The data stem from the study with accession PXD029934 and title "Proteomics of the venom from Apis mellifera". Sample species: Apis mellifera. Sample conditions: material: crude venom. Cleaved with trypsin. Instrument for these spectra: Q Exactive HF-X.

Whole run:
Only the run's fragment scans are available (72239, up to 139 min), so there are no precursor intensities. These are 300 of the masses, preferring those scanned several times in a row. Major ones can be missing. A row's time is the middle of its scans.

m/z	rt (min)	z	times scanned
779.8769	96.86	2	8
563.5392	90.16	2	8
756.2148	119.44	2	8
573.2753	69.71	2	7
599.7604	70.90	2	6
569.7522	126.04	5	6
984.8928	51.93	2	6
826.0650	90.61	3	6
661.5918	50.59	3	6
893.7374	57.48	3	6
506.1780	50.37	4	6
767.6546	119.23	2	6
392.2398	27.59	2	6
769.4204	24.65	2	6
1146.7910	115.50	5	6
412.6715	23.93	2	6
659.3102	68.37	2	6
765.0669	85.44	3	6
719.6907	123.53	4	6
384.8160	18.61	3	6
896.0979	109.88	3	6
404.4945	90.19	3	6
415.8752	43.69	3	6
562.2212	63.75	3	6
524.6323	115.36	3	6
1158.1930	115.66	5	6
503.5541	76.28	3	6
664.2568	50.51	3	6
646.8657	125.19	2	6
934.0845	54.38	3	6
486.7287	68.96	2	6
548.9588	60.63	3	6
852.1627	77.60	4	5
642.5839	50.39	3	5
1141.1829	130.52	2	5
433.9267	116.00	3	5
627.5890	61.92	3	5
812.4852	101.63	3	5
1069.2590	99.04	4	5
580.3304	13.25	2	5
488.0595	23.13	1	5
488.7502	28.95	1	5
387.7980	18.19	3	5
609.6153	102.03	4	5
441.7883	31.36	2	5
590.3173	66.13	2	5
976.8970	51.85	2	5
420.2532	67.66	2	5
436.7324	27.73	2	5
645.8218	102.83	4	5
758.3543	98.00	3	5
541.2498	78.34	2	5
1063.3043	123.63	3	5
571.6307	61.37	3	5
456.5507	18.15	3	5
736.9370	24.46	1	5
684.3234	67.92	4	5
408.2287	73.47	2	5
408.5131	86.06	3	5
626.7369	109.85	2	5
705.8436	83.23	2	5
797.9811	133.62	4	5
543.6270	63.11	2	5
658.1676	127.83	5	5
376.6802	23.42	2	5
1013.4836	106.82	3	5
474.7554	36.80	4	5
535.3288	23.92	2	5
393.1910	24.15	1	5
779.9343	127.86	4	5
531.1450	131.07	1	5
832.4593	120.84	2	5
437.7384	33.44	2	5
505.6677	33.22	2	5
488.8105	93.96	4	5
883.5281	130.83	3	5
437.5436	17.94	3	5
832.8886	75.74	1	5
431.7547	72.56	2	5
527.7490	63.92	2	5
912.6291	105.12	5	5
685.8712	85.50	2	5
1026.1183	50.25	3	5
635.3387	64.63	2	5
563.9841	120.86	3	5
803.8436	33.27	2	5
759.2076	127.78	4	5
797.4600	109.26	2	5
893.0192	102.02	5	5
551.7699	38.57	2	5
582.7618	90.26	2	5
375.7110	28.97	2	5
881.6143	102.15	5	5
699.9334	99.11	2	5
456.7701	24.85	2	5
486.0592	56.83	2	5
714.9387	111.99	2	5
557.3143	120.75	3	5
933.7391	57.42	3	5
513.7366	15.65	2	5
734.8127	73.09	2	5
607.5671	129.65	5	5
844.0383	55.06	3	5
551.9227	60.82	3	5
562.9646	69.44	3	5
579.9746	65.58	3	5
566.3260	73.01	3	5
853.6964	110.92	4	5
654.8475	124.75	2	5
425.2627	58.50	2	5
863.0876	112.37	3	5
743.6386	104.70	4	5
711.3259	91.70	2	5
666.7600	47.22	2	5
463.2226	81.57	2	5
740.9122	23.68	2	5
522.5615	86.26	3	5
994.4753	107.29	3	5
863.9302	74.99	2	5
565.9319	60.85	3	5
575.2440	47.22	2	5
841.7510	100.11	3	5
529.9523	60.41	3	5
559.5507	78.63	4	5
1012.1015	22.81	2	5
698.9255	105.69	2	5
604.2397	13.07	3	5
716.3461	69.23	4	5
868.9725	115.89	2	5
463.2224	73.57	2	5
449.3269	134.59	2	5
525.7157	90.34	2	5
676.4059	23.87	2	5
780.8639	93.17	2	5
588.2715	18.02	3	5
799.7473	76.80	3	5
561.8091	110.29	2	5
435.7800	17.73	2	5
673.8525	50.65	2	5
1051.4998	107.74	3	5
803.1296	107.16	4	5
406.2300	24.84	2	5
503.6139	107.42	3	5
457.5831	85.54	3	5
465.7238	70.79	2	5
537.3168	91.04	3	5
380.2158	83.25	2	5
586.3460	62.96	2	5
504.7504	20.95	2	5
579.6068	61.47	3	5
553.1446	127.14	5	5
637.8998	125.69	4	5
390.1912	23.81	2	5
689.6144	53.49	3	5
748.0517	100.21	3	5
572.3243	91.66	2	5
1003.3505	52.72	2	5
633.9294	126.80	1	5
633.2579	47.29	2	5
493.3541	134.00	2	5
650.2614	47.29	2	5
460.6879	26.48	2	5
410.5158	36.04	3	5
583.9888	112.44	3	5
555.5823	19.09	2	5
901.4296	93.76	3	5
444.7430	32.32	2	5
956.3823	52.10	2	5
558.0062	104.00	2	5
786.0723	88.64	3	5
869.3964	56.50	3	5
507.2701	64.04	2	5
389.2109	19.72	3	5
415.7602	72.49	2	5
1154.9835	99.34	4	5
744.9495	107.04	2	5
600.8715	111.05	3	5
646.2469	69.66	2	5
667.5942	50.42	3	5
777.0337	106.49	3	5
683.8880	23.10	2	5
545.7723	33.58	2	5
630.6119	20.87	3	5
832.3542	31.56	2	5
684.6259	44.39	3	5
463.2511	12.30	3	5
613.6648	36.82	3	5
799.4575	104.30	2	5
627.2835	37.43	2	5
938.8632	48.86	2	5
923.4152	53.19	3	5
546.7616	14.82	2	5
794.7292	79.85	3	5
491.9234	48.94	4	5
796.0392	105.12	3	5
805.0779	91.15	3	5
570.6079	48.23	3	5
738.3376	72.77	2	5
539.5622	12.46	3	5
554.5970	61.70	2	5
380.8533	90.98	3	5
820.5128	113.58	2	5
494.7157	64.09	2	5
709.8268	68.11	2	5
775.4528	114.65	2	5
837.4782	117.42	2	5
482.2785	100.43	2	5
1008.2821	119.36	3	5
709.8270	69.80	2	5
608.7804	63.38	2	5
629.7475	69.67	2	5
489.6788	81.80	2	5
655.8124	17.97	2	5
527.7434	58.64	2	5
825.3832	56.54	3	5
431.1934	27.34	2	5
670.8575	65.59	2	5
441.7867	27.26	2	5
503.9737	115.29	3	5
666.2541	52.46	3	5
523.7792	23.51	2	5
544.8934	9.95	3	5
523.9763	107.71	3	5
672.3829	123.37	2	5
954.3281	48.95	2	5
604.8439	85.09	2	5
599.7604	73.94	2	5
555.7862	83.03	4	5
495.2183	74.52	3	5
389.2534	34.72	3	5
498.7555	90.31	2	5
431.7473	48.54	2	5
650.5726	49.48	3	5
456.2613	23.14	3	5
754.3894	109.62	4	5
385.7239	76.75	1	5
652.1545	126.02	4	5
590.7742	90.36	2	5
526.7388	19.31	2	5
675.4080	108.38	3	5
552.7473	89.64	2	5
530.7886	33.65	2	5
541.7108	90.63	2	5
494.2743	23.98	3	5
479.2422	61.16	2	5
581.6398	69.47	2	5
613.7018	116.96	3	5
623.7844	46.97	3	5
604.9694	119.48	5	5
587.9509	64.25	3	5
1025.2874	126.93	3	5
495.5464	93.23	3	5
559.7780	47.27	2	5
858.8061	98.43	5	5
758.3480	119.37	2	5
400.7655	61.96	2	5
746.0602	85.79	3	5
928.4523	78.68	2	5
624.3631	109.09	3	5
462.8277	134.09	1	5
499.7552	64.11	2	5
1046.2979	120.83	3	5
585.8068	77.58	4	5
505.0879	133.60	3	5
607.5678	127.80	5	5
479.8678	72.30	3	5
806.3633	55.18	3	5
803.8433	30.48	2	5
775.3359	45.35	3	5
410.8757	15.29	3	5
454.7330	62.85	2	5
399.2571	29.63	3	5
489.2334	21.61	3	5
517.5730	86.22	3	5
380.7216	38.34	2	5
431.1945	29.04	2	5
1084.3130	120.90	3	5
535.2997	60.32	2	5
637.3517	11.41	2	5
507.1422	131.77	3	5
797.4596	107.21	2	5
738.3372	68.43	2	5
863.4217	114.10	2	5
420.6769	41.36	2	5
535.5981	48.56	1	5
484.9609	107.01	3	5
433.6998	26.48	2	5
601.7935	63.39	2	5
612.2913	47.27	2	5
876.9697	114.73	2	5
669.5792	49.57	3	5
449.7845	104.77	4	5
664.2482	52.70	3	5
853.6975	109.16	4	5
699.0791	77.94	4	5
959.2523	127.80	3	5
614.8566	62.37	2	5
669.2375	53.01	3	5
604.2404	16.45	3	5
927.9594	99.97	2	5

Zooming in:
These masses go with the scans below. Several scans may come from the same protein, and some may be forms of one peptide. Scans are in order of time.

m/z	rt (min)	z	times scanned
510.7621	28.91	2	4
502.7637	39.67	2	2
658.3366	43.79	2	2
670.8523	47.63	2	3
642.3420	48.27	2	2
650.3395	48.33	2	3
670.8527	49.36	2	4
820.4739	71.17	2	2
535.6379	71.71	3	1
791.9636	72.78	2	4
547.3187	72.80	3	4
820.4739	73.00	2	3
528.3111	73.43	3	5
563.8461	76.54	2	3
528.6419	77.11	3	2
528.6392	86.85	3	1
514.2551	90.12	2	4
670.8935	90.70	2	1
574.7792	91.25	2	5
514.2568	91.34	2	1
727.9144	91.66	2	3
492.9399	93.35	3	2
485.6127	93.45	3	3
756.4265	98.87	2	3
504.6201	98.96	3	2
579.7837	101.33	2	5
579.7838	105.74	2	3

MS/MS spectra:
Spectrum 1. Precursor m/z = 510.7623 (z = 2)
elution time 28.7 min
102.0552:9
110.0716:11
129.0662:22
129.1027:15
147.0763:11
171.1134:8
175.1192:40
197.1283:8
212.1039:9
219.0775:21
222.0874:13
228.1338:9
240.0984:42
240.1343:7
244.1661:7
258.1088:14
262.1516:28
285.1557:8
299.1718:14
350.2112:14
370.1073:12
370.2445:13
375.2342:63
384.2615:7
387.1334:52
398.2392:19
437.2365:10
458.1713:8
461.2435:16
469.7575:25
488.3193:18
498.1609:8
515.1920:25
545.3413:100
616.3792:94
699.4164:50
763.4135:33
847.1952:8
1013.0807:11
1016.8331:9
Identified fragments: a1+ (102.0552) | int(AG) (129.0662) | int(GI) (171.1134) | y1+ (175.1192) | b2-H2O+ (240.0984) | b2+ (258.1088) | y2+ (262.1516) | y3+ (375.2342) | b3-H2O+ (387.1334) | y8-H2O++ (437.2365) | b4-H2O+ (458.1713) | y4+ (488.3193) | b5-H2O+ (515.1920) | y5+ (545.3413) | y6+ (616.3792) | y7-CH4SO+ (699.4164) | y7+ (763.4135)
Rank 1: EQM[Oxidation]AGILSR
Confidence: secure

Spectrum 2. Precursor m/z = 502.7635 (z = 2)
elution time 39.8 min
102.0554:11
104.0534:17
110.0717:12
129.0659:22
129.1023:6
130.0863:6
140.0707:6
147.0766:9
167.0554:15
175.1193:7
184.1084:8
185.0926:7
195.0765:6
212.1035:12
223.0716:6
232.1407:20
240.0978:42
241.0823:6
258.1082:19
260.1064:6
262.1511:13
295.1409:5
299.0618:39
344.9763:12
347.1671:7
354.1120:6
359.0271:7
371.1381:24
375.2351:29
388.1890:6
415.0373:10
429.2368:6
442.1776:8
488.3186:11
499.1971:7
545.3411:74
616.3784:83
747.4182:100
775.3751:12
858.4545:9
Against scan 1, this peptide measures about 16.00 Da lighter. The peaks in common include scan 1's b2+, y1+, y2+, y3+, y4+, y5+ and y6+. Shifted by that mass: that scan's y7+ to 747.4182.
Identified fragments: a1+ (102.0554) | Imm-M (104.0534) | int(AG) (129.0659) | y1+ (175.1193) | b2-H2O+ (240.0978) | b2-NH3+ (241.0823) | b2+ (258.1082) | int(QM) (260.1064) | y2+ (262.1511) | b3-H2O+ (371.1381) | y3+ (375.2351) | y8-H2O++ (429.2368) | b4-H2O+ (442.1776) | y4+ (488.3186) | b5-H2O+ (499.1971) | y5+ (545.3411) | y6+ (616.3784) | y7+ (747.4182) | y8-NH3+ (858.4545)
Rank 1: EQMAGILSR
Confidence: secure

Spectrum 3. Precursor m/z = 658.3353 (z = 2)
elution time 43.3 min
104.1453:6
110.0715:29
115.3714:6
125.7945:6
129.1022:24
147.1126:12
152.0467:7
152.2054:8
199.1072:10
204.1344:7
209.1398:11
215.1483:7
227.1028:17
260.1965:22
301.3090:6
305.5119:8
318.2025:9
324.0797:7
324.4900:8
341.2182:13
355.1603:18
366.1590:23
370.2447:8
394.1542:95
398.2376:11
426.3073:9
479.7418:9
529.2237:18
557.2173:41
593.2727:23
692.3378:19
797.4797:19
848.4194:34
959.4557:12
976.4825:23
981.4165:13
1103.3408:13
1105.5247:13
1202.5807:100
Identified fragments: y1-H2O+ (129.1022) | y1+ (147.1126) | int(PEQ) (355.1603) | y4+ (593.2727) | y5+ (692.3378) | y7+ (848.4194) | y8-NH3+ (959.4557) | y8+ (976.4825) | y9+ (1105.5247) | y10+ (1202.5807)
Rank 1: IPEQGVVNW[Dioxidation]NK
Confidence: probable

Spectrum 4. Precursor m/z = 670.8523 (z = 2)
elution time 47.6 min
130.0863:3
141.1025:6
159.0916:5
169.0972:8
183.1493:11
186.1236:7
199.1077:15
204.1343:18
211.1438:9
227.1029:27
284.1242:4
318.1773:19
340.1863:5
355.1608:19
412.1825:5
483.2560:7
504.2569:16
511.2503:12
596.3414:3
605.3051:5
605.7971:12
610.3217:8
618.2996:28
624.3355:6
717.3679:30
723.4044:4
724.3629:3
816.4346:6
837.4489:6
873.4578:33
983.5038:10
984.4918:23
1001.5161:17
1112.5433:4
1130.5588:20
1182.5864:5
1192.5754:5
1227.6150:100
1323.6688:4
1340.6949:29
Identified fragments: -
Rank 1: unknown

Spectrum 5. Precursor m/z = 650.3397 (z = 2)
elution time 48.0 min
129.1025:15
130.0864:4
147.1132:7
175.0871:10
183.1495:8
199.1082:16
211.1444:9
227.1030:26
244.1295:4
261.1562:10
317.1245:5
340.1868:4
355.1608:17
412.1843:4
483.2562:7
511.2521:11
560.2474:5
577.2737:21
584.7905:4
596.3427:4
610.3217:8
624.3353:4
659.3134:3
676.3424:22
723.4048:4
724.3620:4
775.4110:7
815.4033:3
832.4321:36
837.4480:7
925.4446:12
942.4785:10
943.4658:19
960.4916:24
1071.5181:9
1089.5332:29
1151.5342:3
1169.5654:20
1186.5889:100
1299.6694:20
Against scan 3, the neutral mass is about 15.99 Da lighter. The peaks in common include that scan's y1+. Moved by the same mass: that scan's y4+ to 577.2737, y5+ to 676.3424, y7+ to 832.4321, y8+ to 960.4916, y9+ to 1089.5332.
Identified fragments: y1-H2O+ (129.1025) | y1-NH3+ (130.0864) | y1+ (147.1132) | a2+ (183.1495) | int(PE-CO) (199.1082) | b2+ (211.1444) | int(PE) (227.1030) | y2-NH3+ (244.1295) | y2+ (261.1562) | int(NW[Oxidation]) (317.1245) | b3+ (340.1868) | int(PEQ) (355.1608) | int(PEQG) (412.1843) | int(PEQGV) (511.2521) | y4-NH3+ (560.2474) | y4+ (577.2737) | y10-H2O++ (584.7905) | a6+ (596.3427) | int(PEQGVV) (610.3217) | b6+ (624.3353) | y5-NH3+ (659.3134) | y5+ (676.3424) | b7+ (723.4048) | y6+ (775.4110) | y7-NH3+ (815.4033) | y7+ (832.4321) | b8+ (837.4480) | y8-NH3+ (943.4658) | y8+ (960.4916) | y9-H2O+ (1071.5181) | y9+ (1089.5332) | y10-NH3+ (1169.5654) | y10+ (1186.5889) | prec+ (1299.6694)
Rank 1: IPEQGVVNW[Oxidation]NK
Confidence: probable

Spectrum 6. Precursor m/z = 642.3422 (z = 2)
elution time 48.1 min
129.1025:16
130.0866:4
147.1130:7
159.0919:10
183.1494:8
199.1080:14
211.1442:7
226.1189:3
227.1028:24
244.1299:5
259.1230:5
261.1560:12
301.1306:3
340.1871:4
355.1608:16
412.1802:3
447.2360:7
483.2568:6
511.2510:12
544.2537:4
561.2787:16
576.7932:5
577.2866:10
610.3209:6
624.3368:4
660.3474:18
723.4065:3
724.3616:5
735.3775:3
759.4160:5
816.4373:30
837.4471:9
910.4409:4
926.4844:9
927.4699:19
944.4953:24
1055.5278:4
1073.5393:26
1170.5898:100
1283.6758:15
Relative to scan 5, this peptide measures about 15.99 Da lighter. The peaks in common include that scan's b2+, b3+, b6+, b7+, b8+, y1+ and y2+. Moved by the same mass: scan 5's y4+ to 561.2787, y5+ to 660.3474, y6+ to 759.4160, y7+ to 816.4373, y8+ to 944.4953.
Identified fragments: y1-H2O+ (129.1025) | y1-NH3+ (130.0866) | y1+ (147.1130) | Imm-W (159.0919) | a2+ (183.1494) | int(PE-CO) (199.1080) | b2+ (211.1442) | int(PE) (227.1028) | y2-NH3+ (244.1299) | y2+ (261.1560) | int(NW) (301.1306) | b3+ (340.1871) | int(PEQ) (355.1608) | int(PEQG) (412.1802) | y3+ (447.2360) | int(PEQGV) (511.2510) | y4-NH3+ (544.2537) | y4+ (561.2787) | y10-H2O++ (576.7932) | y10-NH3++ (577.2866) | int(PEQGVV) (610.3209) | b6+ (624.3368) | y5+ (660.3474) | b7+ (723.4065) | y6+ (759.4160) | y7+ (816.4373) | b8+ (837.4471) | y8-NH3+ (927.4699) | y8+ (944.4953) | y9-H2O+ (1055.5278) | y9+ (1073.5393) | y10+ (1170.5898) | prec+ (1283.6758)
Rank 1: IPEQGVVNWNK
Confidence: secure

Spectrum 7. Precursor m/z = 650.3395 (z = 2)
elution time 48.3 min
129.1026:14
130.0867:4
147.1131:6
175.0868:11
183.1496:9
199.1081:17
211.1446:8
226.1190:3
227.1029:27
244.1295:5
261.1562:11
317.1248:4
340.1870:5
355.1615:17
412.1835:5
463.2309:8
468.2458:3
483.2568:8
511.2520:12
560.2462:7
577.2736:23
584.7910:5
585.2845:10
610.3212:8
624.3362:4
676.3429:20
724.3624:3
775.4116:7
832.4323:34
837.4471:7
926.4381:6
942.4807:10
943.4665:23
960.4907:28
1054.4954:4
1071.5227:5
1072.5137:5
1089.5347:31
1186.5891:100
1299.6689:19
The same precursor as scan 5 and at about the same time. Shared peaks include that scan's y2+, y4+, y5+, y6+, y7+, y8+, y9+ and y10+.
Identified fragments: y1-H2O+ (129.1026) | y1-NH3+ (130.0867) | y1+ (147.1131) | a2+ (183.1496) | int(PE-CO) (199.1081) | b2+ (211.1446) | int(PE) (227.1029) | y2-NH3+ (244.1295) | y2+ (261.1562) | int(NW[Oxidation]) (317.1248) | b3+ (340.1870) | int(PEQ) (355.1615) | int(PEQG) (412.1835) | y3+ (463.2309) | b4+ (468.2458) | int(PEQGV) (511.2520) | y4-NH3+ (560.2462) | y4+ (577.2736) | y10-H2O++ (584.7910) | y10-NH3++ (585.2845) | int(PEQGVV) (610.3212) | b6+ (624.3362) | y5+ (676.3429) | y6+ (775.4116) | y7+ (832.4323) | b8+ (837.4471) | y8-NH3+ (943.4665) | y8+ (960.4907) | y9-H2O+ (1071.5227) | y9-NH3+ (1072.5137) | y9+ (1089.5347) | y10+ (1186.5891) | prec+ (1299.6689)
Rank 1: IPEQGVVNW[Oxidation]NK
Confidence: probable

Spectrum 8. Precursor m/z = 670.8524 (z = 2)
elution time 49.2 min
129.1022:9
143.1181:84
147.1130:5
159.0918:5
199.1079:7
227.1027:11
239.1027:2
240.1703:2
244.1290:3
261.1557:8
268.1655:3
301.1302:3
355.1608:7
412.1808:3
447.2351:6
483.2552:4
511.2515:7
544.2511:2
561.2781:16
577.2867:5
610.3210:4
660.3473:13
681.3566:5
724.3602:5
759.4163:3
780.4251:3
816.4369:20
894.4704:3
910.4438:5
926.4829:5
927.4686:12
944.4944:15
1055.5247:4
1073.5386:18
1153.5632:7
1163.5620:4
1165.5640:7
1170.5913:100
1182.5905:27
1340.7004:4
Compared with scan 6, this peptide measures about 57.02 Da heavier. The peaks in common include that scan's y3+, y4+, y5+, y6+, y7+, y8+, y9+ and y10+. Moved by the same mass: that scan's b2+ to 268.1655, b6+ to 681.3566, b7+ to 780.4251, b8+ to 894.4704.
Identified fragments: y1-H2O+ (129.1022) | a1+ (143.1181) | y1+ (147.1130) | Imm-W (159.0918) | int(PE-CO) (199.1079) | int(PE) (227.1027) | a2+ (240.1703) | y2-NH3+ (244.1290) | y2+ (261.1557) | b2+ (268.1655) | int(NW) (301.1302) | int(PEQ) (355.1608) | int(PEQG) (412.1808) | y3+ (447.2351) | int(PEQGV) (511.2515) | y4-NH3+ (544.2511) | y4+ (561.2781) | y10-NH3++ (577.2867) | int(PEQGVV) (610.3210) | y5+ (660.3473) | b6+ (681.3566) | y6+ (759.4163) | b7+ (780.4251) | y7+ (816.4369) | b8+ (894.4704) | y8-NH3+ (927.4686) | y8+ (944.4944) | y9-H2O+ (1055.5247) | y9+ (1073.5386) | y10-NH3+ (1153.5632) | y10+ (1170.5913) | prec+ (1340.7004)
Rank 1: [Carbamidomethyl]-IPEQGVVNWNK
Confidence: probable

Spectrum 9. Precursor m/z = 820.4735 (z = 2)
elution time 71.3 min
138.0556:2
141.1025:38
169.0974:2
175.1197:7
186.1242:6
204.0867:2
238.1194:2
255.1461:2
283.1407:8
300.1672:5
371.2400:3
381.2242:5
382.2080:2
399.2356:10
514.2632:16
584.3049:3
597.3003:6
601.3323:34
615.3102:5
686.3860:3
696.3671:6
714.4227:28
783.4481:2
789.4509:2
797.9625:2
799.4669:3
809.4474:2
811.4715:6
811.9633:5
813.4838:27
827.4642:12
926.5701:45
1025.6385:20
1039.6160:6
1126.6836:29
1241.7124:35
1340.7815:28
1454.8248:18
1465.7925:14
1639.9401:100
Identified fragments: y1+ (175.1197) | b1+ (186.1242) | b2-NH3+ (283.1407) | b2+ (300.1672) | a3+ (371.2400) | b3-H2O+ (381.2242) | b3-NH3+ (382.2080) | b3+ (399.2356) | b4+ (514.2632) | y5-NH3+ (584.3049) | b5-H2O+ (597.3003) | y5+ (601.3323) | b5+ (615.3102) | b6-H2O+ (696.3671) | y6+ (714.4227) | a7+ (799.4669) | b7-H2O+ (809.4474) | prec-H2O++ (811.4715) | prec-NH3++ (811.9633) | y7+ (813.4838) | b7+ (827.4642) | y8+ (926.5701) | y9+ (1025.6385) | b9+ (1039.6160) | y10+ (1126.6836) | y11+ (1241.7124) | y12+ (1340.7815) | y13+ (1454.8248) | prec+ (1639.9401)
Rank 1: [Carbamidomethyl]-KNVDTVLVLPSIER
Confidence: favoured
Other contenders: K[Carbamidomethyl]NVDTVLVLPSIER (outside chance)
Same sequence; the site is what is uncertain.

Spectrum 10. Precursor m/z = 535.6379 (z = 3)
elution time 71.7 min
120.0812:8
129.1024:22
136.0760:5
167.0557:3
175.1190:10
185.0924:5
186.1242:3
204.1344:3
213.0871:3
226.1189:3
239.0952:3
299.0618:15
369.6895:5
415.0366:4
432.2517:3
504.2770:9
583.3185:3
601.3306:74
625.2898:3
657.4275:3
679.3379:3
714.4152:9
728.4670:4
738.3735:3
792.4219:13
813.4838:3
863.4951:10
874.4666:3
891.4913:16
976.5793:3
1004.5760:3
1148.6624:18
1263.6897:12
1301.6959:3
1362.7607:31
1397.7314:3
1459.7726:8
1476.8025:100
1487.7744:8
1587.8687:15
Identified fragments: y1+ (175.1190) | int(PS) (185.0924) | b2-NH3+ (226.1189) | y4+ (504.2770) | y5-H2O+ (583.3185) | y5+ (601.3306) | b6+ (679.3379) | y6+ (714.4152) | b7+ (792.4219) | y7+ (813.4838) | a8+ (863.4951) | b8-NH3+ (874.4666) | b8+ (891.4913) | a9+ (976.5793) | b9+ (1004.5760) | y11+ (1263.6897) | y12+ (1362.7607) | y13-NH3+ (1459.7726) | y13+ (1476.8025)
Rank 1: KNVDTVLVLPSIER with a sodium ion in place of a proton (+21.982 Da); the site is not settled
Confidence: probable

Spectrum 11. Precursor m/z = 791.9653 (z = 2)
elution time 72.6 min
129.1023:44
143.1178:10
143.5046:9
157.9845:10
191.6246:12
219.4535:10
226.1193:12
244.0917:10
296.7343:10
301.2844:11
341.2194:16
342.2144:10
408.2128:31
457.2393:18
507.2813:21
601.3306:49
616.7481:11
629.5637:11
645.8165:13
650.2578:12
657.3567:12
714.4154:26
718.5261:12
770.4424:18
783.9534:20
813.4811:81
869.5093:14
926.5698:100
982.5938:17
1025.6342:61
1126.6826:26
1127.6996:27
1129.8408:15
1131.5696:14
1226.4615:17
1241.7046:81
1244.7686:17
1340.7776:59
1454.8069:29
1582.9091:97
Against scan 10, this peptide measures about 21.98 Da lighter. Recurring here: scan 10's y5+, y6+ and y7+. Shifted by that mass: scan 10's b6+ to 657.3567, b7+ to 770.4424, b8+ to 869.5093, b9+ to 982.5938, y11+ to 1241.7046.
Identified fragments: b2-NH3+ (226.1193) | b3+ (342.2144) | b4+ (457.2393) | y5+ (601.3306) | b6+ (657.3567) | y6+ (714.4154) | b7+ (770.4424) | y7+ (813.4811) | b8+ (869.5093) | y8+ (926.5698) | b9+ (982.5938) | y9+ (1025.6342) | y10+ (1126.6826) | y11+ (1241.7046) | y12+ (1340.7776) | prec+ (1582.9091)
Rank 1: KNVDTVLVLPSIER
Confidence: secure

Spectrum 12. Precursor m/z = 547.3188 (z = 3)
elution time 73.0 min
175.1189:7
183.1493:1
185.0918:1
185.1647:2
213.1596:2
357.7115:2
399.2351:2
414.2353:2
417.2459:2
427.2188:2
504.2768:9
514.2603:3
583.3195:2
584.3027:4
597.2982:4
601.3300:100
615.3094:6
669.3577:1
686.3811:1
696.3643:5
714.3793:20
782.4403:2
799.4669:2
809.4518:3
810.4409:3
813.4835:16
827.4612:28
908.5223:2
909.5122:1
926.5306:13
Relative to scan 11, the neutral mass is about 57.02 Da heavier. Shared peaks include that scan's y5+ and y7+. Moved by the same mass: scan 11's b3+ to 399.2351, b4+ to 514.2603, b6+ to 714.3793, b7+ to 827.4612, b8+ to 926.5306.
Identified fragments: y1+ (175.1189) | int(PS) (185.0918) | int(VL-CO) (185.1647) | int(VL) (213.1596) | y6++ (357.7115) | b3+ (399.2351) | b7++ (414.2353) | y3+ (417.2459) | int(PSIE) (427.2188) | y4+ (504.2768) | b4+ (514.2603) | y5-H2O+ (583.3195) | y5-NH3+ (584.3027) | b5-H2O+ (597.2982) | y5+ (601.3300) | b5+ (615.3094) | a6+ (686.3811) | b6-H2O+ (696.3643) | b6+ (714.3793) | a7+ (799.4669) | b7-H2O+ (809.4518) | b7-NH3+ (810.4409) | y7+ (813.4835) | b7+ (827.4612) | b8-H2O+ (908.5223) | b8-NH3+ (909.5122) | b8+ (926.5306)
Rank 1: [Carbamidomethyl]-KNVDTVLVLPSIER
Confidence: uncertain
Other contenders: K[Carbamidomethyl]NVDTVLVLPSIER (outside chance)
Same sequence; the site is what is uncertain.

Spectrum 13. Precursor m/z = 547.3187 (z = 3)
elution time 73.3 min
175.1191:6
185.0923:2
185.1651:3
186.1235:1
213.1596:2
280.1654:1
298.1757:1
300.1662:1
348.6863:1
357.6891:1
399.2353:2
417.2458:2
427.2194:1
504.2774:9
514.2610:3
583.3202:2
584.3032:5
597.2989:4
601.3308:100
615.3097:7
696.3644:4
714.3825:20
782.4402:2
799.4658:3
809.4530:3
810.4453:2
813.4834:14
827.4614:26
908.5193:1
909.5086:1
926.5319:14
Compared with scan 11, the neutral mass is about 57.02 Da heavier. Recurring here: that scan's y5+ and y7+. Shifted by that mass: scan 11's b3+ to 399.2353, b4+ to 514.2610, b6+ to 714.3825, b7+ to 827.4614, b8+ to 926.5319.
Identified fragments: y1+ (175.1191) | int(PS) (185.0923) | int(VL-CO) (185.1651) | b1+ (186.1235) | int(VL) (213.1596) | int(LPS-H2O) (280.1654) | int(LPS) (298.1757) | b2+ (300.1662) | b6-H2O++ (348.6863) | b6++ (357.6891) | b3+ (399.2353) | y3+ (417.2458) | int(PSIE) (427.2194) | y4+ (504.2774) | b4+ (514.2610) | y5-H2O+ (583.3202) | y5-NH3+ (584.3032) | b5-H2O+ (597.2989) | y5+ (601.3308) | b5+ (615.3097) | b6-H2O+ (696.3644) | b6+ (714.3825) | a7+ (799.4658) | b7-H2O+ (809.4530) | y7+ (813.4834) | b7+ (827.4614) | b8-H2O+ (908.5193) | b8-NH3+ (909.5086) | b8+ (926.5319)
Rank 1: [Carbamidomethyl]-KNVDTVLVLPSIER
Confidence: favoured
Other contenders: K[Carbamidomethyl]NVDTVLVLPSIER (outside chance)
Same sequence; the site is what is uncertain.

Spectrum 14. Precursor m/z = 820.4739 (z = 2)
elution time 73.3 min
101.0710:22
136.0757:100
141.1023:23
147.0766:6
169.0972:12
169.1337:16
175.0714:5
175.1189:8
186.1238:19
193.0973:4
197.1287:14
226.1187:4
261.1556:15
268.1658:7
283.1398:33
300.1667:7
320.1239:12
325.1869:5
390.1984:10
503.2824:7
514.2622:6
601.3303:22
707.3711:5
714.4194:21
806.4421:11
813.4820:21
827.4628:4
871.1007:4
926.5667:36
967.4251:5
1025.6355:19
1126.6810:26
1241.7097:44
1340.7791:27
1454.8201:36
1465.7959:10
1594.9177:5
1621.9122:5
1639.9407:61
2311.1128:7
Identified fragments: y1+ (175.1189) | b1+ (186.1238) | b2-NH3+ (283.1398) | b2+ (300.1667) | b4+ (514.2622) | y5+ (601.3303) | y6+ (714.4194) | y7+ (813.4820) | b7+ (827.4628) | y8+ (926.5667) | y9+ (1025.6355) | y10+ (1126.6810) | y11+ (1241.7097) | y12+ (1340.7791) | y13+ (1454.8201) | prec+ (1639.9407)
Rank 1: [Carbamidomethyl]-KNVDTVLVLPSIER
Confidence: uncertain
Other contenders: K[Carbamidomethyl]NVDTVLVLPSIER (uncertain)
Same sequence; the site is what is uncertain.

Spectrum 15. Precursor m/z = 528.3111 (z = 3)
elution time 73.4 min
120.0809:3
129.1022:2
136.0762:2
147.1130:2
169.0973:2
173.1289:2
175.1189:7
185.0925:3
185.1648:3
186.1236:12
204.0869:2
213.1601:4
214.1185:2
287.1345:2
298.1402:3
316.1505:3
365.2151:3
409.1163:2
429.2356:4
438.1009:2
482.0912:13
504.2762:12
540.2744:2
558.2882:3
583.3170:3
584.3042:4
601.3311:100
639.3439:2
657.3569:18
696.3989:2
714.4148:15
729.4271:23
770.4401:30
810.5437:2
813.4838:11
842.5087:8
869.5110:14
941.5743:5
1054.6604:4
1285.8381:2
The same neutral mass as scan 11, in a different charge state. Recurring here: scan 11's b6+, b7+, b8+, y5+, y6+ and y7+.
Identified fragments: y1+ (175.1189) | int(PS) (185.0925) | int(VL-CO) (185.1648) | int(NV-CO) (186.1236) | int(VL) (213.1601) | int(NV) (214.1185) | y2-NH3+ (287.1345) | int(VDT-H2O) (298.1402) | int(VDT) (316.1505) | int(DTVL) (429.2356) | y4+ (504.2762) | b5-H2O+ (540.2744) | b5+ (558.2882) | y5-H2O+ (583.3170) | y5-NH3+ (584.3042) | y5+ (601.3311) | b6-H2O+ (639.3439) | b6+ (657.3569) | y6-H2O+ (696.3989) | y6+ (714.4148) | b7+ (770.4401) | y7+ (813.4838) | b8+ (869.5110)
Rank 1: KNVDTVLVLPSIER
Confidence: secure

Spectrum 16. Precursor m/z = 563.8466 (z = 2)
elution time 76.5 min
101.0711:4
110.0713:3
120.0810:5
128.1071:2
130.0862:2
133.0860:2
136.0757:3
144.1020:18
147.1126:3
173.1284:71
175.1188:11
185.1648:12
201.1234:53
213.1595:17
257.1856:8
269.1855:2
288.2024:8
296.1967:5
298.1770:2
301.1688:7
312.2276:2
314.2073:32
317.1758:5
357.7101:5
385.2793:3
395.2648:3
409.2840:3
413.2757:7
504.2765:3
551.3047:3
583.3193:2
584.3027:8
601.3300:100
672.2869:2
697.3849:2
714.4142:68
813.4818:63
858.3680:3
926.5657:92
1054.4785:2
Relative to scan 15, this peptide measures about 456.23 Da lighter. Shared peaks include that scan's y1+, y4+, y5+, y6+ and y7+. Shifted by that mass: that scan's b6+ to 201.1234 (b2+ here), b7+ to 314.2073 (b3+ here), b8+ to 413.2757 (b4+ here).
Identified fragments: a2+ (173.1284) | y1+ (175.1188) | int(VL-CO) (185.1648) | b2+ (201.1234) | int(VL) (213.1595) | b3-H2O+ (296.1967) | int(LPS) (298.1770) | y5++ (301.1688) | int(VLV) (312.2276) | b3+ (314.2073) | y6++ (357.7101) | a4+ (385.2793) | b4-H2O+ (395.2648) | b4+ (413.2757) | y4+ (504.2765) | y5-H2O+ (583.3193) | y5-NH3+ (584.3027) | y5+ (601.3300) | y6-NH3+ (697.3849) | y6+ (714.4142) | y7+ (813.4818) | y8+ (926.5657)
Rank 1: TVLVLPSIER
Confidence: secure

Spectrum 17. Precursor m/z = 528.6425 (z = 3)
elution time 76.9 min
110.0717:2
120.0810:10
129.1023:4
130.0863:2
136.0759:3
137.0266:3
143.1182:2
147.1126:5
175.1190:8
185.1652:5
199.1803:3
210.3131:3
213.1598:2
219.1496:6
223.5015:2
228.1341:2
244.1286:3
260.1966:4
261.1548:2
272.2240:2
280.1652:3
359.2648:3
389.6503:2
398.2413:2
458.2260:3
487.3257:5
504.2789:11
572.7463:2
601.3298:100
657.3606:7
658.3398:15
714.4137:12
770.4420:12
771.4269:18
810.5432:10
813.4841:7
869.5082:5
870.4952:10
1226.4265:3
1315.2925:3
Relative to scan 11, this peptide measures about 0.99 Da heavier. The peaks in common include that scan's y5+, y6+ and y7+. Shifted by that mass: that scan's b4+ to 458.2260, b6+ to 658.3398, b7+ to 771.4269, b8+ to 870.4952.
Identified fragments: y1+ (175.1190) | int(VL-CO) (185.1652) | int(VL) (213.1598) | b2+ (244.1286) | y7-H2O++ (398.2413) | b4+ (458.2260) | y4+ (504.2789) | y5+ (601.3298) | b6+ (658.3398) | y6+ (714.4137) | b7+ (771.4269) | y7+ (813.4841) | b8+ (870.4952)
Rank 1: KN[Deamidated]VDTVLVLPSIER
Confidence: probable

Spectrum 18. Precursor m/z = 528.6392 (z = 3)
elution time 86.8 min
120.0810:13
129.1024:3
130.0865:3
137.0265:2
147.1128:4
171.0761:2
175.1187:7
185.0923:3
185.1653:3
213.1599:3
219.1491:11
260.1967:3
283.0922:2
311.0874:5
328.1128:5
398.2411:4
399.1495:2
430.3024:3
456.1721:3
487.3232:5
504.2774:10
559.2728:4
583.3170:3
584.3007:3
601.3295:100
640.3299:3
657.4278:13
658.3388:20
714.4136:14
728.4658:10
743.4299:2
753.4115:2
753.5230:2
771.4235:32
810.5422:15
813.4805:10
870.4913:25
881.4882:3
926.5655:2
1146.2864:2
Same precursor as scan 17, but 10 min later. Recurring here: scan 17's b6+, b7+, b8+, y1+, y4+, y5+, y6+ and y7+.
Identified fragments: y1+ (175.1187) | int(PS) (185.0923) | int(VL-CO) (185.1653) | int(VL) (213.1599) | y7-H2O++ (398.2411) | y4+ (504.2774) | b5+ (559.2728) | y5-H2O+ (583.3170) | y5-NH3+ (584.3007) | y5+ (601.3295) | b6-H2O+ (640.3299) | b6+ (658.3388) | y6+ (714.4136) | a7+ (743.4299) | b7-H2O+ (753.4115) | b7+ (771.4235) | y7+ (813.4805) | b8+ (870.4913) | y8+ (926.5655)
Rank 1: KN[Deamidated]VDTVLVLPSIER
Confidence: probable

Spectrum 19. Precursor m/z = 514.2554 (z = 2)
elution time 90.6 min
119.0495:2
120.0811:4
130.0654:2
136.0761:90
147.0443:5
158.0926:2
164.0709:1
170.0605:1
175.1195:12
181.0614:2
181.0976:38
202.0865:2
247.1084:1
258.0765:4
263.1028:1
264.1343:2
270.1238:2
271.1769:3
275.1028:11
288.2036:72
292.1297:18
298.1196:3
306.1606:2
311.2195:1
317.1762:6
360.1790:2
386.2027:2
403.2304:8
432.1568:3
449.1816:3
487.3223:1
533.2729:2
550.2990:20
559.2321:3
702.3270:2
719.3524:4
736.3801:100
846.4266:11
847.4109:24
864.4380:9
Identified fragments: Imm-F (120.0811) | Imm-Y (136.0761) | y1-NH3+ (158.0926) | y1+ (175.1195) | int(FD) (263.1028) | a2+ (264.1343) | y2-NH3+ (271.1769) | b2-NH3+ (275.1028) | y2+ (288.2036) | b2+ (292.1297) | y5-NH3++ (360.1790) | y3-NH3+ (386.2027) | y3+ (403.2304) | int(WFD) (449.1816) | y4-NH3+ (533.2729) | y4+ (550.2990) | y5-NH3+ (719.3524) | y5+ (736.3801) | y6-H2O+ (846.4266) | y6-NH3+ (847.4109) | y6+ (864.4380)
Rank 1: YQWFDLR
Confidence: secure

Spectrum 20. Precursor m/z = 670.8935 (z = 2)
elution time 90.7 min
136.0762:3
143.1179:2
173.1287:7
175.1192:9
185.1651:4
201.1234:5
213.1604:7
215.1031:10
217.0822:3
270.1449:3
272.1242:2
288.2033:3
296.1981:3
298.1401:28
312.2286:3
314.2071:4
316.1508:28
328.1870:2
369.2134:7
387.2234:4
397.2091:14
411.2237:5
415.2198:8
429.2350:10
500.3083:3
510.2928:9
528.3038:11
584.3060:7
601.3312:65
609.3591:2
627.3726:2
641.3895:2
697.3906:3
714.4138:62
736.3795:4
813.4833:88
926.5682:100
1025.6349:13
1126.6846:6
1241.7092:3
Compared with scan 16, this peptide measures about 214.09 Da heavier. Recurring here: that scan's y1+, y5+, y6+, y7+ and y8+. Shifted by that mass: scan 16's b2+ to 415.2198 (b4+ here), b3+ to 528.3038 (b5+ here), b4+ to 627.3726 (b6+ here).
Identified fragments: int(TV-CO) (173.1287) | y1+ (175.1192) | int(VL-CO) (185.1651) | int(TV) (201.1234) | int(VL) (213.1604) | b2+ (215.1031) | int(DT) (217.0822) | int(TVL-H2O) (296.1981) | b3-H2O+ (298.1401) | int(VLV) (312.2286) | int(TVL) (314.2071) | b3+ (316.1508) | a4+ (387.2234) | b4-H2O+ (397.2091) | b4+ (415.2198) | int(DTVL) (429.2350) | a5+ (500.3083) | b5-H2O+ (510.2928) | b5+ (528.3038) | y5-NH3+ (584.3060) | y5+ (601.3312) | b6-H2O+ (609.3591) | b6+ (627.3726) | y6-NH3+ (697.3906) | y6+ (714.4138) | y7+ (813.4833) | y8+ (926.5682) | y9+ (1025.6349) | y10+ (1126.6846) | y11+ (1241.7092)
Rank 1: VDTVLVLPSIER
Confidence: secure

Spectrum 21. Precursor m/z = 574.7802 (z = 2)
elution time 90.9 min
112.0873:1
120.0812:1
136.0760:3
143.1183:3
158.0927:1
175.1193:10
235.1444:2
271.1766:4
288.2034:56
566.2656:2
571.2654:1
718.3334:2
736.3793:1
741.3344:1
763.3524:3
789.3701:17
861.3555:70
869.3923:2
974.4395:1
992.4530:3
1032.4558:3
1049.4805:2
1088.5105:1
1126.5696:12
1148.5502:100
Identified fragments: Imm-R-NH3 (112.0873) | Imm-F (120.0812) | Imm-Y (136.0760) | y1-NH3+ (158.0927) | y1+ (175.1193) | a2+ (235.1444) | y2-NH3+ (271.1766) | y2+ (288.2034) | prec-NH3++ (566.2656) | y5-NH3+ (741.3344) | b6+ (861.3555) | y6-NH3+ (869.3923) | b7+ (974.4395) | y7-NH3+ (1032.4558) | y7+ (1049.4805) | prec+ (1148.5502)
Rank 1: VYQWFDLR + a sodium ion in place of a proton (+21.982 Da) (site open)
Confidence: uncertain

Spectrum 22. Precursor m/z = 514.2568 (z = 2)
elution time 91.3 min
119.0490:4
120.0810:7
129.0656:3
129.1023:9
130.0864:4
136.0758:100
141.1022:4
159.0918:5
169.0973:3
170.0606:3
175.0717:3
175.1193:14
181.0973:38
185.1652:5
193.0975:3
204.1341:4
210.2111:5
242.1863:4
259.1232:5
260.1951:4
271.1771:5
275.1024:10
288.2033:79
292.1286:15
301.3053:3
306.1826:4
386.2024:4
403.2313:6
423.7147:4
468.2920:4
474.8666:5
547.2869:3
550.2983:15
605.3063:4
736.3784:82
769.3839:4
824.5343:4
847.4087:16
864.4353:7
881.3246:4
The same precursor as scan 19. Recurring here: that scan's b2+, y1+, y2+, y3+, y4+, y5+ and y6+.
Identified fragments: Imm-F (120.0810) | Imm-Y (136.0758) | Imm-W (159.0918) | y1+ (175.1193) | y2-NH3+ (271.1771) | b2-NH3+ (275.1024) | y2+ (288.2033) | b2+ (292.1286) | y3-NH3+ (386.2024) | y3+ (403.2313) | y6-H2O++ (423.7147) | y4+ (550.2983) | y5+ (736.3784) | y6-NH3+ (847.4087) | y6+ (864.4353)
Rank 1: YQWFDLR
Confidence: secure

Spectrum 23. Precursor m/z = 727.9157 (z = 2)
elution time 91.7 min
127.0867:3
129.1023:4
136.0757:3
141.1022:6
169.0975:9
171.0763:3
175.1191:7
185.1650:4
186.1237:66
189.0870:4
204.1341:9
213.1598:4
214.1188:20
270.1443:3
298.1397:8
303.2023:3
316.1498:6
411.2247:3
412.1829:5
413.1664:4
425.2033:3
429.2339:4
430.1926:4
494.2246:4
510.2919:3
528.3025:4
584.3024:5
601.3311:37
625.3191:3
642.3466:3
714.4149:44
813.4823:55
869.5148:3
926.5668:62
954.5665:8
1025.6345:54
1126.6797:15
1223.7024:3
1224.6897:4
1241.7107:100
Against scan 20, this peptide measures about 114.04 Da heavier. Recurring here: that scan's y1+, y5+, y6+, y7+, y8+, y9+, y10+ and y11+. Shifted by that mass: that scan's b3+ to 430.1926 (b4+ here), b5+ to 642.3466 (b6+ here).
Identified fragments: y1+ (175.1191) | int(VL-CO) (185.1650) | a2+ (186.1237) | int(VL) (213.1598) | b2+ (214.1188) | int(VDT-H2O) (298.1397) | int(VDT) (316.1498) | b4-H2O+ (412.1829) | b4-NH3+ (413.1664) | int(DTVL) (429.2339) | b4+ (430.1926) | y5-NH3+ (584.3024) | y5+ (601.3311) | b6-NH3+ (625.3191) | b6+ (642.3466) | y6+ (714.4149) | y7+ (813.4823) | y8+ (926.5668) | y9+ (1025.6345) | y10+ (1126.6797) | y11-H2O+ (1223.7024) | y11-NH3+ (1224.6897) | y11+ (1241.7107)
Rank 1: NVDTVLVLPSIER
Confidence: secure

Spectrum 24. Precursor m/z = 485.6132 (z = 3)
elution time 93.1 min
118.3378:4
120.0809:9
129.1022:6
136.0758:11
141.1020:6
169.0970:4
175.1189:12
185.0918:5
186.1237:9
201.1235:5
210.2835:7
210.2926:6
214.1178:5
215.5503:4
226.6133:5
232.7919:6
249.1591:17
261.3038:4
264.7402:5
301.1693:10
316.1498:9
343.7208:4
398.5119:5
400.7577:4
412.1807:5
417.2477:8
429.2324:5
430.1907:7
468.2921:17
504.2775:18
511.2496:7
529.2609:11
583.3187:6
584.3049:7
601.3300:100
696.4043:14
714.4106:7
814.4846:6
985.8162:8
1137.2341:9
The same neutral mass as scan 23, at another charge. Shared peaks include scan 23's b2+, b4+, y1+, y5+ and y6+.
Identified fragments: y1+ (175.1189) | int(PS) (185.0918) | a2+ (186.1237) | int(TV) (201.1235) | b2+ (214.1178) | y5++ (301.1693) | int(VDT) (316.1498) | b4-H2O+ (412.1807) | y3+ (417.2477) | int(DTVL) (429.2324) | b4+ (430.1907) | y4+ (504.2775) | b5-H2O+ (511.2496) | b5+ (529.2609) | y5-H2O+ (583.3187) | y5-NH3+ (584.3049) | y5+ (601.3300) | y6-H2O+ (696.4043) | y6+ (714.4106)
Rank 1: NVDTVLVLPSIER
Confidence: secure

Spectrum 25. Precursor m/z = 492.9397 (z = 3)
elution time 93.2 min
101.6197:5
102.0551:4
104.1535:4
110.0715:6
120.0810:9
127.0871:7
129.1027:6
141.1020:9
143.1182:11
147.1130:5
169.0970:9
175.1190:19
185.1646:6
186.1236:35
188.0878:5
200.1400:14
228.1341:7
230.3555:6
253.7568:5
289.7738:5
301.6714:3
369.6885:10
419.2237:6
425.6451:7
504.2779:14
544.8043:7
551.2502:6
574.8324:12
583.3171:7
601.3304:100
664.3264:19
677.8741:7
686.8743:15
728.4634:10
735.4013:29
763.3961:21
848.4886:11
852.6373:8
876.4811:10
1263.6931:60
Relative to scan 24, the neutral mass is about 21.98 Da heavier. Recurring here: that scan's y1+, y4+ and y5+.
Identified fragments: Imm-E (102.0551) | y1+ (175.1190) | a2+ (186.1236) | y4+ (504.2779) | y5-H2O+ (583.3171) | y5+ (601.3304) | b6+ (664.3264) | a7+ (735.4013) | b7+ (763.3961) | a8+ (848.4886) | b8+ (876.4811) | y11+ (1263.6931)
Rank 1: NVDTVLVLPSIER with a sodium ion in place of a proton (+21.982 Da) (unlocalised)
Confidence: probable

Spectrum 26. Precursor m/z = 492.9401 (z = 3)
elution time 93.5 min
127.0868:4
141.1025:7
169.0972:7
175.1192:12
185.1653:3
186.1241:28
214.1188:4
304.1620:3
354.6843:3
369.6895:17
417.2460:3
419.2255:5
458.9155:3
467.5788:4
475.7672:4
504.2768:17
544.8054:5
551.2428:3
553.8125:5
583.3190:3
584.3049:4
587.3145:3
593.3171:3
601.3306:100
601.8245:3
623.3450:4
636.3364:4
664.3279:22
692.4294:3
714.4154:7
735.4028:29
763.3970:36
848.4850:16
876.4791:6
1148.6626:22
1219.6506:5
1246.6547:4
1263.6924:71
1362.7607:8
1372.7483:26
The same precursor as scan 25 and at about the same time. The peaks in common include that scan's b6+, b7+, b8+, y1+, y4+, y5+ and y11+.
Identified fragments: y1+ (175.1192) | a2+ (186.1241) | b2+ (214.1188) | y2+ (304.1620) | y3+ (417.2460) | y4+ (504.2768) | b5+ (551.2428) | y5-H2O+ (583.3190) | y5-NH3+ (584.3049) | y5+ (601.3306) | y11-H2O++ (623.3450) | a6+ (636.3364) | b6+ (664.3279) | y6+ (714.4154) | a7+ (735.4028) | b7+ (763.3970) | a8+ (848.4850) | b8+ (876.4791) | y11-NH3+ (1246.6547) | y11+ (1263.6924) | y12+ (1362.7607)
Rank 1: NVDTVLVLPSIER + a sodium ion in place of a proton (+21.982 Da) (site open)
Confidence: probable

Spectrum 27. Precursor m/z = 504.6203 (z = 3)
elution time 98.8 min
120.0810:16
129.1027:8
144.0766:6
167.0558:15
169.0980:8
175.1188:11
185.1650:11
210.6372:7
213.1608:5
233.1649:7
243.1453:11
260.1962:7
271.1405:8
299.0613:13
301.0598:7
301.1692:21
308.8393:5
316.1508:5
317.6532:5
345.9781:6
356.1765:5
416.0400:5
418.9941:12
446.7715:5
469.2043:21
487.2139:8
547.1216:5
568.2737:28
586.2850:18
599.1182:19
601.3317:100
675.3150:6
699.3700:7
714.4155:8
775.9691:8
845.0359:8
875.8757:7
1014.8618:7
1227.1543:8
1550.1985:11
Relative to scan 24, this peptide measures about 57.02 Da heavier. Shared peaks include that scan's y1+, y5+, y5++ and y6+. Moved by the same mass: that scan's b2+ to 271.1405, b4+ to 487.2139, b5+ to 586.2850.
Identified fragments: a1+ (144.0766) | y1+ (175.1188) | int(VL-CO) (185.1650) | int(VL) (213.1608) | a2+ (243.1453) | b2+ (271.1405) | y5++ (301.1692) | int(VDT) (316.1508) | b4-H2O+ (469.2043) | b4+ (487.2139) | b5-H2O+ (568.2737) | b5+ (586.2850) | y5+ (601.3317) | b6+ (699.3700) | y6+ (714.4155)
Rank 1: [Carbamidomethyl]-NVDTVLVLPSIER
Confidence: favoured

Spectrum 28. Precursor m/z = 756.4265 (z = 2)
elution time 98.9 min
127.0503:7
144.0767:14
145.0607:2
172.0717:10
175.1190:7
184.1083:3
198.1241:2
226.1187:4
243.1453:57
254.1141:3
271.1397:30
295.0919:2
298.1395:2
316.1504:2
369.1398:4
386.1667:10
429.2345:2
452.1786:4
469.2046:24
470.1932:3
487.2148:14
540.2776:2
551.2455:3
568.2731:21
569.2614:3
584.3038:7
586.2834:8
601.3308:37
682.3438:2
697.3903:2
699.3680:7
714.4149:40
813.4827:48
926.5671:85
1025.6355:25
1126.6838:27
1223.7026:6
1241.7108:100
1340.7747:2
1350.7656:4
Compared with scan 24, this peptide measures about 57.02 Da heavier. The peaks in common include that scan's y1+, y5+ and y6+. Moved by the same mass: scan 24's b2+ to 271.1397, b4+ to 487.2148, b5+ to 586.2834.
Identified fragments: a1+ (144.0767) | b1+ (172.0717) | y1+ (175.1190) | a2+ (243.1453) | b2-NH3+ (254.1141) | b2+ (271.1397) | int(VDT-H2O) (298.1395) | int(VDT) (316.1504) | b3-NH3+ (369.1398) | b3+ (386.1667) | int(DTVL) (429.2345) | b4-H2O+ (469.2046) | b4-NH3+ (470.1932) | b4+ (487.2148) | b5-H2O+ (568.2731) | b5-NH3+ (569.2614) | y5-NH3+ (584.3038) | b5+ (586.2834) | y5+ (601.3308) | b6-NH3+ (682.3438) | y6-NH3+ (697.3903) | b6+ (699.3680) | y6+ (714.4149) | y7+ (813.4827) | y8+ (926.5671) | y9+ (1025.6355) | y10+ (1126.6838) | y11-H2O+ (1223.7026) | y11+ (1241.7108) | y12+ (1340.7747)
Rank 1: [Carbamidomethyl]-NVDTVLVLPSIER
Confidence: favoured

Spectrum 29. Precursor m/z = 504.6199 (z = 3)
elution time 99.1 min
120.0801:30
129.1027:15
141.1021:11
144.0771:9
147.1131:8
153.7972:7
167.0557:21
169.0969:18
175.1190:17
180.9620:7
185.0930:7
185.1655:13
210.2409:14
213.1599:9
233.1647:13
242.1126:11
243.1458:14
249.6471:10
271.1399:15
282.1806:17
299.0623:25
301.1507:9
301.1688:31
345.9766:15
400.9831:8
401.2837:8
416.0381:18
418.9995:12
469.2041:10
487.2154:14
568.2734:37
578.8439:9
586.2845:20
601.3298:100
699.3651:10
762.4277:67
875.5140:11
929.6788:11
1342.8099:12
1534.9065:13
Relative to scan 24, this peptide measures about 57.02 Da heavier. The peaks in common include scan 24's y1+, y5+ and y5++. Shifted by that mass: scan 24's b2+ to 271.1399, b4+ to 487.2154, b5+ to 586.2845.
Identified fragments: a1+ (144.0771) | y1+ (175.1190) | a2+ (243.1458) | b2+ (271.1399) | y5++ (301.1688) | b4-H2O+ (469.2041) | b4+ (487.2154) | b5-H2O+ (568.2734) | b5+ (586.2845) | y5+ (601.3298) | b6+ (699.3651)
Rank 1: [Carbamidomethyl]-NVDTVLVLPSIER
Confidence: favoured

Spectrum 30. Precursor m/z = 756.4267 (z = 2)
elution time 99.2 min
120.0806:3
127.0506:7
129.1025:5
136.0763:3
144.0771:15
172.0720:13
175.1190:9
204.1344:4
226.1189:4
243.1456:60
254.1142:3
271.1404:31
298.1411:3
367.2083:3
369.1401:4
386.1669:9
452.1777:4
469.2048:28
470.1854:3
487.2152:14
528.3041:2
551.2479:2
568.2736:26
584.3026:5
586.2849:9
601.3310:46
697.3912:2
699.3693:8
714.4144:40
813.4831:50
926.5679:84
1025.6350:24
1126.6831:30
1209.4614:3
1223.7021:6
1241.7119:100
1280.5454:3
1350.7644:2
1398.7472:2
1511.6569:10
Relative to scan 24, the neutral mass is about 57.02 Da heavier. Recurring here: scan 24's y1+, y5+ and y6+. Shifted by that mass: scan 24's b2+ to 271.1404, b4+ to 487.2152, b5+ to 586.2849.
Identified fragments: a1+ (144.0771) | b1+ (172.0720) | y1+ (175.1190) | a2+ (243.1456) | b2-NH3+ (254.1142) | b2+ (271.1404) | b3-NH3+ (369.1401) | b3+ (386.1669) | b4-H2O+ (469.2048) | b4-NH3+ (470.1854) | b4+ (487.2152) | b5-H2O+ (568.2736) | y5-NH3+ (584.3026) | b5+ (586.2849) | y5+ (601.3310) | y6-NH3+ (697.3912) | b6+ (699.3693) | y6+ (714.4144) | y7+ (813.4831) | y8+ (926.5679) | y9+ (1025.6350) | y10+ (1126.6831) | y11-H2O+ (1223.7021) | y11+ (1241.7119)
Rank 1: [Carbamidomethyl]-NVDTVLVLPSIER
Confidence: probable

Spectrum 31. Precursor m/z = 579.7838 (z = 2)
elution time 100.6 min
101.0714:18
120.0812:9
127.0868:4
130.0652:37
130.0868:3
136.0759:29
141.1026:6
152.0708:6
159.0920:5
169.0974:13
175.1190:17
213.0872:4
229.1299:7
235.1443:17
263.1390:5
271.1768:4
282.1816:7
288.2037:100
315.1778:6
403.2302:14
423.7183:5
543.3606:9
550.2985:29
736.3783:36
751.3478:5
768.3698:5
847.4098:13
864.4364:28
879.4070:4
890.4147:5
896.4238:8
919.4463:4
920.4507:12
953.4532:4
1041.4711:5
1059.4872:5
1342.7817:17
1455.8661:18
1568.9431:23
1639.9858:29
Relative to scan 22, this peptide measures about 131.05 Da heavier. Recurring here: that scan's y1+, y2+, y3+ and y4+.
Identified fragments: Imm-Q (101.0714) | Imm-F (120.0812) | Imm-Y (136.0759) | Imm-W (159.0920) | y1+ (175.1190) | a2+ (235.1443) | b2+ (263.1390) | y2-NH3+ (271.1768) | y2+ (288.2037) | y3+ (403.2302) | y4+ (550.2985) | y5-NH3+ (751.3478) | y5+ (768.3698) | y6-NH3+ (879.4070) | y6+ (896.4238) | y7-H2O+ (1041.4711) | y7+ (1059.4872)
Rank 1: VYQW[Dioxidation]FDLR
Confidence: probable

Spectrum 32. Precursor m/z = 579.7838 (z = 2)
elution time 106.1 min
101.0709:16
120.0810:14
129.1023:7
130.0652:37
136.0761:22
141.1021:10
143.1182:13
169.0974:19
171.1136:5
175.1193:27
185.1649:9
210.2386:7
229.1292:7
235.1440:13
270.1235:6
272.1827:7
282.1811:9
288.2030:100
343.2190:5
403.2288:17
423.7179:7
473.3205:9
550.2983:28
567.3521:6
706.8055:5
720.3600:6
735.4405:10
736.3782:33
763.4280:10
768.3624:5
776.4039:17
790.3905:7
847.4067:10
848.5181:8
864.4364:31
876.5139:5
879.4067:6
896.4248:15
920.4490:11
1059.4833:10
The same precursor as scan 31, but 5 min later. Recurring here: scan 31's y1+, y2+, y3+, y4+, y5+, y6+ and y7+.
Identified fragments: Imm-Q (101.0709) | Imm-F (120.0810) | Imm-Y (136.0761) | y1+ (175.1193) | a2+ (235.1440) | y2+ (288.2030) | y3+ (403.2288) | y4+ (550.2983) | y5+ (768.3624) | y6-NH3+ (879.4067) | y6+ (896.4248) | y7+ (1059.4833)
Rank 1: VYQW[Dioxidation]FDLR
Confidence: favoured

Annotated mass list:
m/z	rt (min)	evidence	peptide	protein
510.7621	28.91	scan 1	EQM[Oxidation]AGILSR	Icarapin-like (Q5BLY4)
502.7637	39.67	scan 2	EQMAGILSR	Icarapin-like (Q5BLY4)
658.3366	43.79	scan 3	IPEQGVVNW[Dioxidation]NK	Icarapin-like (Q5BLY4)
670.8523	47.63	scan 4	unlabelled	-
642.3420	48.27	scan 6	IPEQGVVNWNK	Icarapin-like (Q5BLY4)
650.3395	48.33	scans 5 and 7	IPEQGVVNW[Oxidation]NK	Icarapin-like (Q5BLY4)
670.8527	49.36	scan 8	[Carbamidomethyl]-IPEQGVVNWNK	Icarapin-like (Q5BLY4)
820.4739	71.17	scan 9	[Carbamidomethyl]-KNVDTVLVLPSIER (site uncertain)	Icarapin-like (Q5BLY4)
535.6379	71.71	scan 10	KNVDTVLVLPSIER and a sodium ion in place of a proton (+21.982 Da), position not fixed by the fragments	Icarapin-like (Q5BLY4)
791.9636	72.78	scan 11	KNVDTVLVLPSIER	Icarapin-like (Q5BLY4)
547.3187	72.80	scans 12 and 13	[Carbamidomethyl]-KNVDTVLVLPSIER (site uncertain)	Icarapin-like (Q5BLY4)
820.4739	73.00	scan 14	[Carbamidomethyl]-KNVDTVLVLPSIER (site uncertain)	Icarapin-like (Q5BLY4)
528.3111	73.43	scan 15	KNVDTVLVLPSIER	Icarapin-like (Q5BLY4)
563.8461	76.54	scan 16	TVLVLPSIER	Icarapin-like (Q5BLY4)
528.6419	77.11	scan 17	KN[Deamidated]VDTVLVLPSIER	Icarapin-like (Q5BLY4)
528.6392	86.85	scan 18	KN[Deamidated]VDTVLVLPSIER	Icarapin-like (Q5BLY4)
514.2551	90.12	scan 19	YQWFDLR	Phospholipase A2 (P00630)
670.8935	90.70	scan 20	VDTVLVLPSIER	Icarapin-like (Q5BLY4)
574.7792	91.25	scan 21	VYQWFDLR and a sodium ion in place of a proton (+21.982 Da), position not fixed by the fragments (only a guess)	Phospholipase A2 (P00630), if the peptide is right
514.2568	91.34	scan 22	YQWFDLR	Phospholipase A2 (P00630)
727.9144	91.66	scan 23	NVDTVLVLPSIER	Icarapin-like (Q5BLY4)
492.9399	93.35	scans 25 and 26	NVDTVLVLPSIER with a sodium ion in place of a proton (+21.982 Da); the site is not settled	Icarapin-like (Q5BLY4)
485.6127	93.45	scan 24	NVDTVLVLPSIER	Icarapin-like (Q5BLY4)
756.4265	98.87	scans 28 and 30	[Carbamidomethyl]-NVDTVLVLPSIER	Icarapin-like (Q5BLY4)
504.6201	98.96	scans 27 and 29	[Carbamidomethyl]-NVDTVLVLPSIER (uncertain)	Icarapin-like (Q5BLY4), if the peptide is right
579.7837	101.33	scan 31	VYQW[Dioxidation]FDLR	Phospholipase A2 (P00630)
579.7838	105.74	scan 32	VYQW[Dioxidation]FDLR (uncertain)	Phospholipase A2 (P00630), if the peptide is right

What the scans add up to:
- Scans 1, 2, 3, 5, 6, 7, 8, 9, 10, 11, 13, 14, 15, 16, 17, 18, 20, 23, 24, 25, 26 and 30: 6 peptides of Icarapin-like (Q5BLY4). These scans cover residues 33-46 and 101-120 of its 223 residues. Scans 12, 27, 28 and 29 may belong here too.
- Scans 19, 22 and 31: 2 peptides of Phospholipase A2 (P00630). These scans cover residues 158-165 of its 167 residues. Scans 21 and 32 may belong here too.